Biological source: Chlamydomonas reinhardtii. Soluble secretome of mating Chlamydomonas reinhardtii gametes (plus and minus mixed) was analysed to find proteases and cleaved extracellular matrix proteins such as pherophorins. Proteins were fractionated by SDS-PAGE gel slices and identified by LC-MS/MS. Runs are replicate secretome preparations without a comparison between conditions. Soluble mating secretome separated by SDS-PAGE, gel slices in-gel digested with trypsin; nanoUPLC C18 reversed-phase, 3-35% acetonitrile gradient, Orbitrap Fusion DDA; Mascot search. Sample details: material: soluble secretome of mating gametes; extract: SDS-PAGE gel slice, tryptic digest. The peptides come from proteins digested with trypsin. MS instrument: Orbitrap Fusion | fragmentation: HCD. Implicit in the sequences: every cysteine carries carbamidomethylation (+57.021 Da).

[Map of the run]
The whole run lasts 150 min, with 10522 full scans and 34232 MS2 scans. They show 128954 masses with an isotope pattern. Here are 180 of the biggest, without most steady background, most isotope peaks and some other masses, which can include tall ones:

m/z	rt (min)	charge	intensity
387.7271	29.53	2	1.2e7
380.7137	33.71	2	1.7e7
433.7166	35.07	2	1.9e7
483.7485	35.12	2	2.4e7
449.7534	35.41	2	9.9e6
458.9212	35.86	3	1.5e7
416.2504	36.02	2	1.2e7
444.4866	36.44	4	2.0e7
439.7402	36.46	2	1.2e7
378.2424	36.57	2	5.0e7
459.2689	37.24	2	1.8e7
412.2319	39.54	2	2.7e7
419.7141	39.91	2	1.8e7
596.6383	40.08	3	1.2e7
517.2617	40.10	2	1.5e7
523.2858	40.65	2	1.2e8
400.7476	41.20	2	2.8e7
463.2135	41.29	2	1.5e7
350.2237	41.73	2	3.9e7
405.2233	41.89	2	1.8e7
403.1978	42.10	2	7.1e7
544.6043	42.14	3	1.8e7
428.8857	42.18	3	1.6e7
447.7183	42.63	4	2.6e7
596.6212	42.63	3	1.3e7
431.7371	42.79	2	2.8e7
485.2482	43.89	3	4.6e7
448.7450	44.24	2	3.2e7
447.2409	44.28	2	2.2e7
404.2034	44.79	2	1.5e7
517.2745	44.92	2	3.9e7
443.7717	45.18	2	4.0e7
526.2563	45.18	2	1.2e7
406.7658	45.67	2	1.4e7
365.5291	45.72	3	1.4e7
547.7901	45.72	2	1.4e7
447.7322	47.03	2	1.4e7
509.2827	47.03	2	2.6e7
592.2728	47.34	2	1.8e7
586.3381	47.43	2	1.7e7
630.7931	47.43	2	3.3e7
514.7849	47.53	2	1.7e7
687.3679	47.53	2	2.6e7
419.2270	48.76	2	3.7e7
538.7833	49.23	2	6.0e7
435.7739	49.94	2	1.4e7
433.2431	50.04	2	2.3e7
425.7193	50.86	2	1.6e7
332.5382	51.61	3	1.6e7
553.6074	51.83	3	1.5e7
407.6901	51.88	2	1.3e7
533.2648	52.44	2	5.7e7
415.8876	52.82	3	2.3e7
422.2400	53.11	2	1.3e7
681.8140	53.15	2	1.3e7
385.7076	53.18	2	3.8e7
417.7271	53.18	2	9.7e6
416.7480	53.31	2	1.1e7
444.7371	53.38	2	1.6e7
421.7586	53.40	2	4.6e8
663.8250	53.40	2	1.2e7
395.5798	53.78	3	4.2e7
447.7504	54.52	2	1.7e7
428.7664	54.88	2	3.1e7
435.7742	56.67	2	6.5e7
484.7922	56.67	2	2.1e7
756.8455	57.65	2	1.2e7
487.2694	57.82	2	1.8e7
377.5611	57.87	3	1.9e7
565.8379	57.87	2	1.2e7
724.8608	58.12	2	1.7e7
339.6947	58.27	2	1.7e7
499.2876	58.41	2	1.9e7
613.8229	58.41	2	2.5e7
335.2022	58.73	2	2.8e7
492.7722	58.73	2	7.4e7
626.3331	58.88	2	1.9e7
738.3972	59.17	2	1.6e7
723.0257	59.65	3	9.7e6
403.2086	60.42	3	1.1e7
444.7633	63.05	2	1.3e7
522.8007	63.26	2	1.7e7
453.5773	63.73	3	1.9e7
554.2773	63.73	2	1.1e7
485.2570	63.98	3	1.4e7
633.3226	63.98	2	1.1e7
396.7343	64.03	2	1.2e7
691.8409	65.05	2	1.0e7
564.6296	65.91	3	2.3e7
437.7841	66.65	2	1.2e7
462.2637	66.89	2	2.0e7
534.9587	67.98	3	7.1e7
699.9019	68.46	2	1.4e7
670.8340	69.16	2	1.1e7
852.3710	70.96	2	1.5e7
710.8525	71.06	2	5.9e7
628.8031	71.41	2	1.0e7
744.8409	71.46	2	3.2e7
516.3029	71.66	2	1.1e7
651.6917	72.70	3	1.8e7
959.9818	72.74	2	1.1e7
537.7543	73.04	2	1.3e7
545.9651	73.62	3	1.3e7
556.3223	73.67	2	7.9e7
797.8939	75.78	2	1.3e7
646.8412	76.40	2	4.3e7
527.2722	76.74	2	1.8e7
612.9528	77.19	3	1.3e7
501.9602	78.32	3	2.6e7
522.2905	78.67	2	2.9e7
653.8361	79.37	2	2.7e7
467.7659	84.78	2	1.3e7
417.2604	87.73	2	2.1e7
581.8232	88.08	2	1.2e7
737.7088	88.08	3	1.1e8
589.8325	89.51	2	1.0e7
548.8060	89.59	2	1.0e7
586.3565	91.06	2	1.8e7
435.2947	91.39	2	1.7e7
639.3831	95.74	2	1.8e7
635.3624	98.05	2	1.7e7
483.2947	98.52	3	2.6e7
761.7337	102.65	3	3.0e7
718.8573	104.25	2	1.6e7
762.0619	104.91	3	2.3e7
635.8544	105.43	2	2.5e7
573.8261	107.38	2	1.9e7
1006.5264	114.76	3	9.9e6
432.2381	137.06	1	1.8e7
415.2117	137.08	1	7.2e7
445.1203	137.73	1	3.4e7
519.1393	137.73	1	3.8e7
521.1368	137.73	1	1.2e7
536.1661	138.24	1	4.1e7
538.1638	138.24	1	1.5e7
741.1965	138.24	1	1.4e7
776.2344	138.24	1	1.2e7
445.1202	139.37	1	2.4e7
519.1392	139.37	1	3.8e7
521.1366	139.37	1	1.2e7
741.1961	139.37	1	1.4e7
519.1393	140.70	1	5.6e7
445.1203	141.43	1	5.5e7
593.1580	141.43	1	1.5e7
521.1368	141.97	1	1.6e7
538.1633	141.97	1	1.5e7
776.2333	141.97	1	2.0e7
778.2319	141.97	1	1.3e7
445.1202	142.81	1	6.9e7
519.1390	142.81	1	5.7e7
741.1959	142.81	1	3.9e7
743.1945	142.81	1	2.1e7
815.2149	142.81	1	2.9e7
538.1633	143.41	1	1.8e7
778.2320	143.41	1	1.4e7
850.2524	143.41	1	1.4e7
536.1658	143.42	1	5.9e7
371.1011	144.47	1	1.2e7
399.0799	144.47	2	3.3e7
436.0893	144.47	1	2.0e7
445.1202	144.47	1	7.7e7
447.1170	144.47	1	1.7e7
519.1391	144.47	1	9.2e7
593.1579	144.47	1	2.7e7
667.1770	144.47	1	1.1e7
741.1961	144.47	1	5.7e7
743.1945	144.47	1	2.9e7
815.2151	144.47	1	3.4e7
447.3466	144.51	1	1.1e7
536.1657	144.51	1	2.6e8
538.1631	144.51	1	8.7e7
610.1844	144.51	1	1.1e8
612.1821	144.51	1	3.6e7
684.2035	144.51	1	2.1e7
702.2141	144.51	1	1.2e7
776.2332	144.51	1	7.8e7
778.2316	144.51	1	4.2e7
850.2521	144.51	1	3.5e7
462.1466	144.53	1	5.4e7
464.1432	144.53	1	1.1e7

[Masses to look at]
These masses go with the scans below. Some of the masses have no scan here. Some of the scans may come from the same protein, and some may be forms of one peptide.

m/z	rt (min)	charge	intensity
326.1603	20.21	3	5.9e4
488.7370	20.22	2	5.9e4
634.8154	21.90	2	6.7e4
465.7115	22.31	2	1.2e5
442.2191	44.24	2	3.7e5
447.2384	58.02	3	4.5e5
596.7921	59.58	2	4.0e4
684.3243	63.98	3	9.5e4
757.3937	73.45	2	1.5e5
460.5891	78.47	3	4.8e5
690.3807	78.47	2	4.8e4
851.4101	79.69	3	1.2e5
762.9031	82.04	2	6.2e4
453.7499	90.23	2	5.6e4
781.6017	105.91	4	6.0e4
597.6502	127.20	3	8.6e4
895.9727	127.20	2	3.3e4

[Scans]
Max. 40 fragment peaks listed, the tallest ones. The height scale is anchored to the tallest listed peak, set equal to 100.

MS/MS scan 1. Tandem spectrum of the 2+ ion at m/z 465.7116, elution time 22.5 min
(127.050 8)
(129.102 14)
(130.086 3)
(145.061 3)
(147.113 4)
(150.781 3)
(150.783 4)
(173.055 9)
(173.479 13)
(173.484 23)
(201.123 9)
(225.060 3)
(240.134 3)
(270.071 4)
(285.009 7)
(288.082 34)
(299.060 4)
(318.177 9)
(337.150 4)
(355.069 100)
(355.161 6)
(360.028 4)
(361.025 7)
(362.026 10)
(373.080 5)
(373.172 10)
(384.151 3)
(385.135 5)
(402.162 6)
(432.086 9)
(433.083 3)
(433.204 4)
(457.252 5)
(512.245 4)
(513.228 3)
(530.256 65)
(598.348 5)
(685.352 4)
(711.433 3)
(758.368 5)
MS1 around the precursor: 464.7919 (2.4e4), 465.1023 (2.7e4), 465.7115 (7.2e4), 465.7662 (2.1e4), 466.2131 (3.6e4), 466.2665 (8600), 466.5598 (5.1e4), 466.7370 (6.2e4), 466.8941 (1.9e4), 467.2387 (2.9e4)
Peak labels: y1 = 147.11; y3 = 318.18; y4 = 433.20; y5 = 530.26; y7 = 758.37; b2 = 173.06; b3 = 288.08; y1-H2O = 129.10; y1-NH3 = 130.09; y5-H2O = 512.25; y5-NH3 = 513.23; b3-H2O = 270.07; a2 = 145.06; internal PDGN = 384.15
What it could be: {"GDDIPDGNK": "99%"}
Source protein: Calcineurin-like phosphoesterase domain-containing protein (CHLRE_03g185200v5, A8IRJ2)

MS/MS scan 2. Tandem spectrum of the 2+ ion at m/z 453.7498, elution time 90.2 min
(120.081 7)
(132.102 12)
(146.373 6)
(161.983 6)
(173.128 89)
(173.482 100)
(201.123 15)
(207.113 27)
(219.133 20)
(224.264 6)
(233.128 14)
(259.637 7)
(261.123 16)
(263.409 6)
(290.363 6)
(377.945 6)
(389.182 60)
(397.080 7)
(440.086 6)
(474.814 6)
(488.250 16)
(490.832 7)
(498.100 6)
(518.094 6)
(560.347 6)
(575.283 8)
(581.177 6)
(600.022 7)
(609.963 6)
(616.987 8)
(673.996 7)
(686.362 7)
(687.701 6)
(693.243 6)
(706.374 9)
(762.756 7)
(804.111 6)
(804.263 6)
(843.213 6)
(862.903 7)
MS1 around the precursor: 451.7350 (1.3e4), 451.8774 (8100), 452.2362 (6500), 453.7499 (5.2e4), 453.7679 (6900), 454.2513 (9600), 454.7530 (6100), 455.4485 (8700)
Peak labels: none made
What it could be: not identified

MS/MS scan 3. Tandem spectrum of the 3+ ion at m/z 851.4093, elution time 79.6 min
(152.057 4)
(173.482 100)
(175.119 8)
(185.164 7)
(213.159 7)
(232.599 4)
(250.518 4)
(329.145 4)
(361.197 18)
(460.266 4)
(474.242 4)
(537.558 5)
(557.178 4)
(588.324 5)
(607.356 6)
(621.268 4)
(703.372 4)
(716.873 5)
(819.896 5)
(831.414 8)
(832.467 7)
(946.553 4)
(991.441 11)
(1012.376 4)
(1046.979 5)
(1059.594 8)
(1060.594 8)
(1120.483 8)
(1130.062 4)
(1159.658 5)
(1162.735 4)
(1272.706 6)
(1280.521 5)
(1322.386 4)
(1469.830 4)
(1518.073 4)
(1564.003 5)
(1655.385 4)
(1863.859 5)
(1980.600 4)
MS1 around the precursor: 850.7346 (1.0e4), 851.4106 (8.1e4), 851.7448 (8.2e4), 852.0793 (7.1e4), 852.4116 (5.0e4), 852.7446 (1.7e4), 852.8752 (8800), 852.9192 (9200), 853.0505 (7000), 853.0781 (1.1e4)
Peak labels: y1 = 175.12; y2 = 361.20; y3 = 460.27; y4 = 588.32; y6 = 831.41; y7 = 991.44; y8 = 1120.48; y9 = 1280.52; b2 = 213.16; b6 = 607.36; b8 = 832.47; b11 = 1059.59; b13 = 1272.71; b14++ = 716.87; b19++ = 1046.98; a2 = 185.16; b11 isotope = 1060.59
What it could be: {"LVVGHTPQLGGVNCECENQVWR": "99%"}
Source protein: Calcineurin-like phosphoesterase domain-containing protein (CHLRE_03g185200v5, A8IRJ2)

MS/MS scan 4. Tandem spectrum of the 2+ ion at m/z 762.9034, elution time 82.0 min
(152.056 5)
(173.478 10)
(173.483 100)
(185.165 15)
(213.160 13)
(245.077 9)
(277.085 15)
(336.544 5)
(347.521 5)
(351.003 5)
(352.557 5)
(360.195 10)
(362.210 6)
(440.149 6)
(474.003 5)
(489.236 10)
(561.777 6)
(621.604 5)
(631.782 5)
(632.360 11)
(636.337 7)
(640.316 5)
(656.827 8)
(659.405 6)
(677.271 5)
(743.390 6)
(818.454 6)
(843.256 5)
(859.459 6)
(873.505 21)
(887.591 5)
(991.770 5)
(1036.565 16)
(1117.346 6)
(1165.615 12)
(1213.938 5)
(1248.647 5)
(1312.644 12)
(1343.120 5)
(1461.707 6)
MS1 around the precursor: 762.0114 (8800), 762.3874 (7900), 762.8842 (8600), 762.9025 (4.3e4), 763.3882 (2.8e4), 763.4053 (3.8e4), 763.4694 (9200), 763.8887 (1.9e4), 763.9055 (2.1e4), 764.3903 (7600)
Peak labels: y6 = 632.36; y8 = 873.51; y9 = 1036.57; y10 = 1165.62; y11 = 1312.64; y11++ = 656.83; b2 = 213.16; b3 = 360.20; b4 = 489.24; y7-NH3 = 743.39; y11-CH4SO = 1248.65; a2 = 185.17; internal M(+15.99)EY = 440.15
What it could be: {"VIM(+15.99)EYLQSADVIK": "90%"}
Source protein: Carbohydrate kinase PfkB domain-containing protein (CHLRE_13g561850v5, A0A2K3CZ34)

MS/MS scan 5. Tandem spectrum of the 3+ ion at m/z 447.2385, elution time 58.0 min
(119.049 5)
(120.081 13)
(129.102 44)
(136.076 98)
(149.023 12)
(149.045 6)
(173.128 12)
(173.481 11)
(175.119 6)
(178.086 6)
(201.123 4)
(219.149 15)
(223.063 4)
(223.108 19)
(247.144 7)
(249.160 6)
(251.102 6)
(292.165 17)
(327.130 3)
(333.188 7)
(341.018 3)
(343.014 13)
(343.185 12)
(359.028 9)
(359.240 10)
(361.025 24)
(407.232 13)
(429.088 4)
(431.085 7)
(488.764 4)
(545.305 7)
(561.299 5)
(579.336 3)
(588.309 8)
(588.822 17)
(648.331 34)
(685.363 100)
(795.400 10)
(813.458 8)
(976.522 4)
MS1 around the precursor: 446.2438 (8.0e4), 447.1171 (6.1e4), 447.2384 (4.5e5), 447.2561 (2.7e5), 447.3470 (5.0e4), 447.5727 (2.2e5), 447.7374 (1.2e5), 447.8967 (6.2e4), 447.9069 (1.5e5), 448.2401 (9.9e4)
Peak labels: y1 = 175.12; y3 = 359.24; y6 = 588.31; y7 = 685.36; y7++ = 343.19; y8 = 813.46; y8++ = 407.23; y9 = 976.52; y9++ = 488.76; y10++ = 545.31; y11++ = 588.82; b2 = 251.10; a2 = 223.11; internal SL-CO = 173.13; internal SL = 201.12; internal YK = 292.17; internal PGGD = 327.13; imm(Y) = 136.08
What it could be: {"YSLYKPGGDLAR": "99%"}
Source protein: Calcineurin-like phosphoesterase domain-containing protein (CHLRE_03g185200v5, A8IRJ2)
Probably co-isolated: VFSLDTGR [z=2] - b2 = 247.14; y3 = 333.19; y5 = 561.30; y6 = 648.33; y7 = 795.40

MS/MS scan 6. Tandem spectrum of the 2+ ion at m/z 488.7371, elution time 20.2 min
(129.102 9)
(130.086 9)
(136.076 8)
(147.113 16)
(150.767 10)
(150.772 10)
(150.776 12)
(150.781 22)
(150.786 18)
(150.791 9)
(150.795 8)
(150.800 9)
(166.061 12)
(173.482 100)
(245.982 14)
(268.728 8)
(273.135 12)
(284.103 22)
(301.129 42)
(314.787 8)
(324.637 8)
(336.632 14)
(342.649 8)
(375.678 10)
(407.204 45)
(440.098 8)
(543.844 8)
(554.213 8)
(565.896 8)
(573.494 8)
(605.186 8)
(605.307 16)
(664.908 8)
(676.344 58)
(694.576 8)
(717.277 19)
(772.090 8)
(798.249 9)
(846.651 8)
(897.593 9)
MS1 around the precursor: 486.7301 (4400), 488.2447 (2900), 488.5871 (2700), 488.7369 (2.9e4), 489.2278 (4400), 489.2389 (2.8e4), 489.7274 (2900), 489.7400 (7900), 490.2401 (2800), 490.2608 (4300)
Peak labels: y1 = 147.11; y5 = 605.31; y6 = 676.34; y7++ = 407.20; b2 = 301.13; b6 = 717.28; y1-H2O = 129.10; y1-NH3 = 130.09; a2 = 273.14; imm(Y) = 136.08
What it could be: {"YHACNALK": "99%"}
Source protein: Calcineurin-like phosphoesterase domain-containing protein (CHLRE_03g185200v5, A8IRJ2)

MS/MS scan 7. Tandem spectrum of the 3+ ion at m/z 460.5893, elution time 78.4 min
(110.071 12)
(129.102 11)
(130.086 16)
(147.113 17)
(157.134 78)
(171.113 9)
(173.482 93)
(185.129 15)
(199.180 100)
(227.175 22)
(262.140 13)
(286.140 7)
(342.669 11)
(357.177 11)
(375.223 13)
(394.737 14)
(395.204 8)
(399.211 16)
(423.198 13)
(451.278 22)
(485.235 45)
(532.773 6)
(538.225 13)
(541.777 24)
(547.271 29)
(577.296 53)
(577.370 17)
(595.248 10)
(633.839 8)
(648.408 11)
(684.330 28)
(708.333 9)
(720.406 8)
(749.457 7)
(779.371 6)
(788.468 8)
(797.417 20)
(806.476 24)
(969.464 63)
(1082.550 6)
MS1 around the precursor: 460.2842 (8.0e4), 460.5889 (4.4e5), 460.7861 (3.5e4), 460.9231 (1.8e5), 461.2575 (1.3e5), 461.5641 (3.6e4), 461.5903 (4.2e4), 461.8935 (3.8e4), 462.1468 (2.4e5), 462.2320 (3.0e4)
Peak labels: y1 = 147.11; y2 = 262.14; y3 = 375.22; y5 = 547.27; y6 = 684.33; y6++ = 342.67; y7 = 797.42; y7++ = 399.21; y9 = 969.46; y9++ = 485.24; y10 = 1082.55; y10++ = 541.78; y11++ = 577.30; y12++ = 633.84; b2 = 227.18; y1-H2O = 129.10; y1-NH3 = 130.09; y10-H2O++ = 532.77; a2 = 199.18; internal IA-CO = 157.13; internal IG = 171.11; internal IA = 185.13; internal IGD = 286.14; internal AIGD = 357.18; internal GDLH = 423.20; imm(H) = 110.07
What it could be: {"IIAIGDLHGDLDK": "99%"}
Source protein: Calcineurin-like phosphoesterase domain-containing protein (CHLRE_03g185200v5, A8IRJ2)

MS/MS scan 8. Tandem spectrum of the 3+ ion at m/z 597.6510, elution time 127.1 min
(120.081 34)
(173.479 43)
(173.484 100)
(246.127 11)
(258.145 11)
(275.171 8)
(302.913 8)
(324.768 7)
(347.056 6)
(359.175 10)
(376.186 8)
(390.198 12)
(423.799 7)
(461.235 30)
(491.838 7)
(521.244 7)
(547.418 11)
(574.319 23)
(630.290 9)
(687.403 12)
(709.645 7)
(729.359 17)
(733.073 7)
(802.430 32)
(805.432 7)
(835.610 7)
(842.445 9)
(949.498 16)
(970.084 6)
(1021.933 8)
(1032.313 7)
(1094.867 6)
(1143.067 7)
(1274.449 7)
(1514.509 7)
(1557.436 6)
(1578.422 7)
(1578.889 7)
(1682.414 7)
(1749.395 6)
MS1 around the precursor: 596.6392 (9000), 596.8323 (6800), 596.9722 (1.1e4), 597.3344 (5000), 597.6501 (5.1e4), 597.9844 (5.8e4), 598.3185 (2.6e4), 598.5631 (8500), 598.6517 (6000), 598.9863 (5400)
Peak labels: y2 = 275.17; y3 = 390.20; y4 = 461.24; y5 = 574.32; y6 = 687.40; y7 = 802.43; y8 = 949.50; b3 = 359.18; b7 = 729.36; b8 = 842.45; y2-NH3 = 258.15; internal LFD = 376.19; imm(F) = 120.08
What it could be: {"VVCIGEALFDLIADQK": "99%"}
Source protein: Carbohydrate kinase PfkB domain-containing protein (CHLRE_13g561850v5, A0A2K3CZ34)

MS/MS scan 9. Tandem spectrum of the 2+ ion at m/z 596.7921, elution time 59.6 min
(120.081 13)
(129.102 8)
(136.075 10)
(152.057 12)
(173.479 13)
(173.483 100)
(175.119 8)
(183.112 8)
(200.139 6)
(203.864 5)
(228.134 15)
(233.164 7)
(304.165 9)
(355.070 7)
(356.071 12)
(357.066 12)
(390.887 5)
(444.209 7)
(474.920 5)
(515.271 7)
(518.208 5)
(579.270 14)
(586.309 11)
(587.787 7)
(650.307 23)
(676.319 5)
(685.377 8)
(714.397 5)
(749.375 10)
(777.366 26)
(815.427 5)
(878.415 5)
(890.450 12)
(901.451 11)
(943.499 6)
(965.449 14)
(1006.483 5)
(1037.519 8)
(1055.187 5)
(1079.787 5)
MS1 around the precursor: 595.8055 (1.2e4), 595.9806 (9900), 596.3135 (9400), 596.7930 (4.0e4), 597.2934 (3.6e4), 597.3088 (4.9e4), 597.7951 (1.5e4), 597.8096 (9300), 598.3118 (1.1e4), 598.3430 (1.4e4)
Peak labels: y1 = 175.12; y4 = 579.27; y5 = 650.31; y6 = 749.38; y7 = 878.42; y8 = 965.45; b2 = 228.13; b4 = 444.21; y4-CH4SO = 515.27; y5-CH4SO = 586.31; y6-CH4SO = 685.38; y8-CH4SO = 901.45; a2 = 200.14; parent-H2O++ = 587.79
What it could be: {"LNSEVAAWM(+15.99)R": "99%"}
Source protein: Calcineurin-like phosphoesterase domain-containing protein (CHLRE_03g185200v5, A8IRJ2)
Probably co-isolated: GVFLTCQAAAR [z=2] - b3 = 304.17; y6 = 676.32; y7 = 777.37; y8 = 890.45; y9 = 1037.52

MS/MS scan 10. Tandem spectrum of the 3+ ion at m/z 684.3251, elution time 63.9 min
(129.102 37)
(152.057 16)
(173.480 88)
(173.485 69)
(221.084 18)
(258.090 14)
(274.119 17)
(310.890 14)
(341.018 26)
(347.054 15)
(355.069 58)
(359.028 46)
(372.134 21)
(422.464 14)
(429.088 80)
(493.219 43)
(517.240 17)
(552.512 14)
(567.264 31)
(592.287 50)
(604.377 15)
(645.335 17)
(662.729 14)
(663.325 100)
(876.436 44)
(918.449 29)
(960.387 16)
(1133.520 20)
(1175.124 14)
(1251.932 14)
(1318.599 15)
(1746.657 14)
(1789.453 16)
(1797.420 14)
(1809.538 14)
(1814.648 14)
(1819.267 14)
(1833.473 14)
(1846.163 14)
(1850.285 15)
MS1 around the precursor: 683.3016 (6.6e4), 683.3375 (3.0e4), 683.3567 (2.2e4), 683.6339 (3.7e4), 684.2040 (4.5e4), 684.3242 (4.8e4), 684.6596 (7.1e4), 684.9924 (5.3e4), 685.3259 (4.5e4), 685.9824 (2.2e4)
Peak labels: y4 = 493.22; y5 = 592.29; y6 = 663.33; y8 = 876.44; y10 = 1133.52; y10++ = 567.26; y13 = 1318.60; b2 = 274.12; b9 = 918.45; internal PCN = 372.13; internal PYAGGA = 517.24
What it could be: {"SWKPYAGGAPCNVAVACSR": "90%"}
Source protein: Carbohydrate kinase PfkB domain-containing protein (CHLRE_13g561850v5, A0A2K3CZ34)

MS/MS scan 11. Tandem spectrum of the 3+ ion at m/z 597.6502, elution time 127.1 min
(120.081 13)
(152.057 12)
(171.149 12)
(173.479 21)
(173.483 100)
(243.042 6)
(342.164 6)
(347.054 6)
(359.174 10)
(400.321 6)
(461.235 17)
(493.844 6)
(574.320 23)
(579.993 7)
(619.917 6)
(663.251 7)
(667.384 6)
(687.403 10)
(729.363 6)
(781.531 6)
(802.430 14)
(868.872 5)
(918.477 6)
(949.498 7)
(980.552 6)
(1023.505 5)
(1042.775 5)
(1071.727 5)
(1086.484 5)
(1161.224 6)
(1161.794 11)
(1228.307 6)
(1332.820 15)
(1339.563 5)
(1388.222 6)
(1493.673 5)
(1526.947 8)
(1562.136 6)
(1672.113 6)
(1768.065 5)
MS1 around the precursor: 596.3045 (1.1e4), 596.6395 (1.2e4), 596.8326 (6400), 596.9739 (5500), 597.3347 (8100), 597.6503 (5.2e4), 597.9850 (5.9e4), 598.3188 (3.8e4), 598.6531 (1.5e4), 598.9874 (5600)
Same precursor as scan 8 and at about the same time. The peaks in common include that scan's b3, b7, y4, y5, y6, y7 and y8.
Peak labels: y4 = 461.24; y5 = 574.32; y6 = 687.40; y7 = 802.43; y8 = 949.50; b3 = 359.17; b7 = 729.36; a2 = 171.15; imm(F) = 120.08
What it could be: {"VVCIGEALFDLIADQK": "90%"}
Source protein: Carbohydrate kinase PfkB domain-containing protein (CHLRE_13g561850v5, A0A2K3CZ34)

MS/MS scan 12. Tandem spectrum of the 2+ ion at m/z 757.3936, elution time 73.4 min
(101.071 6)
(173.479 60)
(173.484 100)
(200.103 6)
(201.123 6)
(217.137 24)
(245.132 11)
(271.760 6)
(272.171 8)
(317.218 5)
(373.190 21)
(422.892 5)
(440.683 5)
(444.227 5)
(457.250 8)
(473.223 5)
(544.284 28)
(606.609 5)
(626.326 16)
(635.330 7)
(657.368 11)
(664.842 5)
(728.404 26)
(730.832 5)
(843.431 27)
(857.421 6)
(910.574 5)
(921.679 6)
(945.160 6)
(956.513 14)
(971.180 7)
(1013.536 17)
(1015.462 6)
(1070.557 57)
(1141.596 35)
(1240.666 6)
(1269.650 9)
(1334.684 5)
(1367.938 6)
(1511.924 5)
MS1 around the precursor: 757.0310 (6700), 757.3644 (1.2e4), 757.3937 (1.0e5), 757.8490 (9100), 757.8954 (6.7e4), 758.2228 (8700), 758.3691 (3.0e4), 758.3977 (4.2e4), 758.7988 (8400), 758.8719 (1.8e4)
Peak labels: y2 = 272.17; y4 = 457.25; y5 = 544.28; y6 = 657.37; y7 = 728.40; y8 = 843.43; y9 = 956.51; y10 = 1013.54; y11 = 1070.56; y12 = 1141.60; y13 = 1269.65; y13++ = 635.33; b2 = 245.13; b3 = 373.19; b4 = 444.23; b9 = 857.42; y13-H2O++ = 626.33; a2 = 217.14; internal QA = 200.10; internal IS = 201.12; imm(Q) = 101.07
What it could be: {"MLQAGGLDAISANPR": "99%"}
Source protein: Carbohydrate kinase PfkB domain-containing protein (CHLRE_13g561850v5, A0A2K3CZ34)

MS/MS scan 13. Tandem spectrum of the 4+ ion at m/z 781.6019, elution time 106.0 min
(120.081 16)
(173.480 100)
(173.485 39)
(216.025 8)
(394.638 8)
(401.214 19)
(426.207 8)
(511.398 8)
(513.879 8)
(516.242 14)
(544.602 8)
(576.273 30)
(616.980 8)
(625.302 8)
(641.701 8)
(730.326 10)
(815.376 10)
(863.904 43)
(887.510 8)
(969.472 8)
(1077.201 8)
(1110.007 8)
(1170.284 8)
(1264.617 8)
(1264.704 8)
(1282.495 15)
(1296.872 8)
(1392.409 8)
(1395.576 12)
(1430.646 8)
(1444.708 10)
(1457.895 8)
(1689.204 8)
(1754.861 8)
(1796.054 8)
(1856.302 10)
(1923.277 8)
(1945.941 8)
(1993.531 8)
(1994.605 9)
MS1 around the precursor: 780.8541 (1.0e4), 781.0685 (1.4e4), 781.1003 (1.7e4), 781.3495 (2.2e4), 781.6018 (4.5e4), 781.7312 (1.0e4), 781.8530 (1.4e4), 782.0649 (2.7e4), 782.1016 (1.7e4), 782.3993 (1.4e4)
Peak labels: y3 = 401.21; y4 = 516.24; y13++ = 730.33; y15++ = 815.38; y16++ = 863.90; y16+++ = 576.27; b12 = 1282.50; b13 = 1395.58; imm(F) = 120.08
What it could be: {"DDDGDREFAGFGLPGIGSEYADAHIDPER via the M+2 peak": "60%", "anything else": "40%"}
Source protein: Carbohydrate kinase PfkB domain-containing protein (CHLRE_13g561850v5, A0A2K3CZ34), if the peptide is right

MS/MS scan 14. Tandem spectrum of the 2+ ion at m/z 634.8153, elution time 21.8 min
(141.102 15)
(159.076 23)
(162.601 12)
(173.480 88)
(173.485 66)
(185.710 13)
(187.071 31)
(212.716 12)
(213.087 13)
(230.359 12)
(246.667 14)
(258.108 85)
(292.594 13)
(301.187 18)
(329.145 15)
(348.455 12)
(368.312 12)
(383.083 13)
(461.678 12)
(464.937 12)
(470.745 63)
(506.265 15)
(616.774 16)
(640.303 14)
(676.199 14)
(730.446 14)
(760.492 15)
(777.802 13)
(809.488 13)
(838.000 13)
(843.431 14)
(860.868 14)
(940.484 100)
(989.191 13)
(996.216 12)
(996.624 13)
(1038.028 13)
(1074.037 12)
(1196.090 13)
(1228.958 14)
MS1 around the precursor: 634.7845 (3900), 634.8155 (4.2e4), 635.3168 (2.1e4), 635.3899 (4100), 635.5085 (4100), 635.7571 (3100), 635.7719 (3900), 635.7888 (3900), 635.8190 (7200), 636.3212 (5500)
Peak labels: y3 = 301.19; y10 = 843.43; y11 = 940.48; y11++ = 470.75; y12++ = 506.27; b2 = 187.07; b3 = 258.11; b4 = 329.15; a2 = 159.08
What it could be: {"DAAAPASGAANAPGK": "90%"}
Source protein: Carbohydrate kinase PfkB domain-containing protein (CHLRE_13g561850v5, A0A2K3CZ34)

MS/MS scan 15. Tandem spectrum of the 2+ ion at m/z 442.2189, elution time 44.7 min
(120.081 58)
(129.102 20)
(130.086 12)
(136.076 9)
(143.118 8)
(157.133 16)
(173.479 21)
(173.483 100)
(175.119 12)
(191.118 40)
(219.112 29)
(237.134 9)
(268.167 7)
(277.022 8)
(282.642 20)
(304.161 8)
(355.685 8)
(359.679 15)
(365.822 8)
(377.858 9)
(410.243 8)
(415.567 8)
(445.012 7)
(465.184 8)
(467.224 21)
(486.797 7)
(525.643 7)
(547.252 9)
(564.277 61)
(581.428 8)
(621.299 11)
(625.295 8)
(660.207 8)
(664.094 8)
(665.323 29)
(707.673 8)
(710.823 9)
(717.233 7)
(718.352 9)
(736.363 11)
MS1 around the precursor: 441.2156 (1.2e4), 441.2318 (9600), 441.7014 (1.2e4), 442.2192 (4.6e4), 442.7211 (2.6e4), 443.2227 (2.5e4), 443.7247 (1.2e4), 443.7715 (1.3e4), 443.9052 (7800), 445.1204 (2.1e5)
Peak labels: y1 = 175.12; y2 = 304.16; y3 = 467.22; y4 = 564.28; y4++ = 282.64; y5 = 665.32; y6 = 736.36; b2 = 219.11; y4-NH3 = 547.25; y6-H2O = 718.35; y6-H2O++ = 359.68; a2 = 191.12; imm(F) = 120.08; imm(Y) = 136.08
What it could be: {"FATPYER": "99%"}
Source protein: Calcineurin-like phosphoesterase domain-containing protein (CHLRE_03g185200v5, A8IRJ2)

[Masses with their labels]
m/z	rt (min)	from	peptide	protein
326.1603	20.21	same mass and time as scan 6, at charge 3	YHACNALK	Calcineurin-like phosphoesterase domain-containing protein (A8IRJ2)
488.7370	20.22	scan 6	YHACNALK	Calcineurin-like phosphoesterase domain-containing protein (A8IRJ2)
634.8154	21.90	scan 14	DAAAPASGAANAPGK	Carbohydrate kinase PfkB domain-containing protein (A0A2K3CZ34)
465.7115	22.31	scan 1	GDDIPDGNK	Calcineurin-like phosphoesterase domain-containing protein (A8IRJ2)
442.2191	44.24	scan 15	FATPYER	Calcineurin-like phosphoesterase domain-containing protein (A8IRJ2)
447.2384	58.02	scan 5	YSLYKPGGDLAR	Calcineurin-like phosphoesterase domain-containing protein (A8IRJ2)
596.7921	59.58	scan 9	LNSEVAAWM(+15.99)R	Calcineurin-like phosphoesterase domain-containing protein (A8IRJ2)
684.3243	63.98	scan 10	SWKPYAGGAPCNVAVACSR	Carbohydrate kinase PfkB domain-containing protein (A0A2K3CZ34)
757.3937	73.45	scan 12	MLQAGGLDAISANPR	Carbohydrate kinase PfkB domain-containing protein (A0A2K3CZ34)
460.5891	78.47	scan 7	IIAIGDLHGDLDK	Calcineurin-like phosphoesterase domain-containing protein (A8IRJ2)
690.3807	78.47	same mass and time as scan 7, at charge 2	IIAIGDLHGDLDK	Calcineurin-like phosphoesterase domain-containing protein (A8IRJ2)
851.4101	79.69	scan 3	LVVGHTPQLGGVNCECENQVWR	Calcineurin-like phosphoesterase domain-containing protein (A8IRJ2)
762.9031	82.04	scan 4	VIM(+15.99)EYLQSADVIK	Carbohydrate kinase PfkB domain-containing protein (A0A2K3CZ34)
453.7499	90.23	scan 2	not assigned	-
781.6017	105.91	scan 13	DDDGDREFAGFGLPGIGSEYADAHIDPER via the M+2 peak (uncertain)	Carbohydrate kinase PfkB domain-containing protein (A0A2K3CZ34), if the peptide is right
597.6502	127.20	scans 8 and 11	VVCIGEALFDLIADQK	Carbohydrate kinase PfkB domain-containing protein (A0A2K3CZ34)
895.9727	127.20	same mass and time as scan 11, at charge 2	VVCIGEALFDLIADQK	Carbohydrate kinase PfkB domain-containing protein (A0A2K3CZ34)

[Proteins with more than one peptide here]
- Scans 1, 3, 5, 6, 7, 9 and 15: 7 peptides of Calcineurin-like phosphoesterase domain-containing protein (CHLRE_03g185200v5, A8IRJ2). These scans cover residues 104-116, 227-238, 271-289, 314-328 and 339-360 of its 414 residues.
- Scans 4, 8, 10, 11, 12 and 14: 5 peptides of Carbohydrate kinase PfkB domain-containing protein (CHLRE_13g561850v5, A0A2K3CZ34). These scans cover residues 41-71, 80-98, 238-250 and 334-348 of its 394 residues. Scan 13 may belong here too.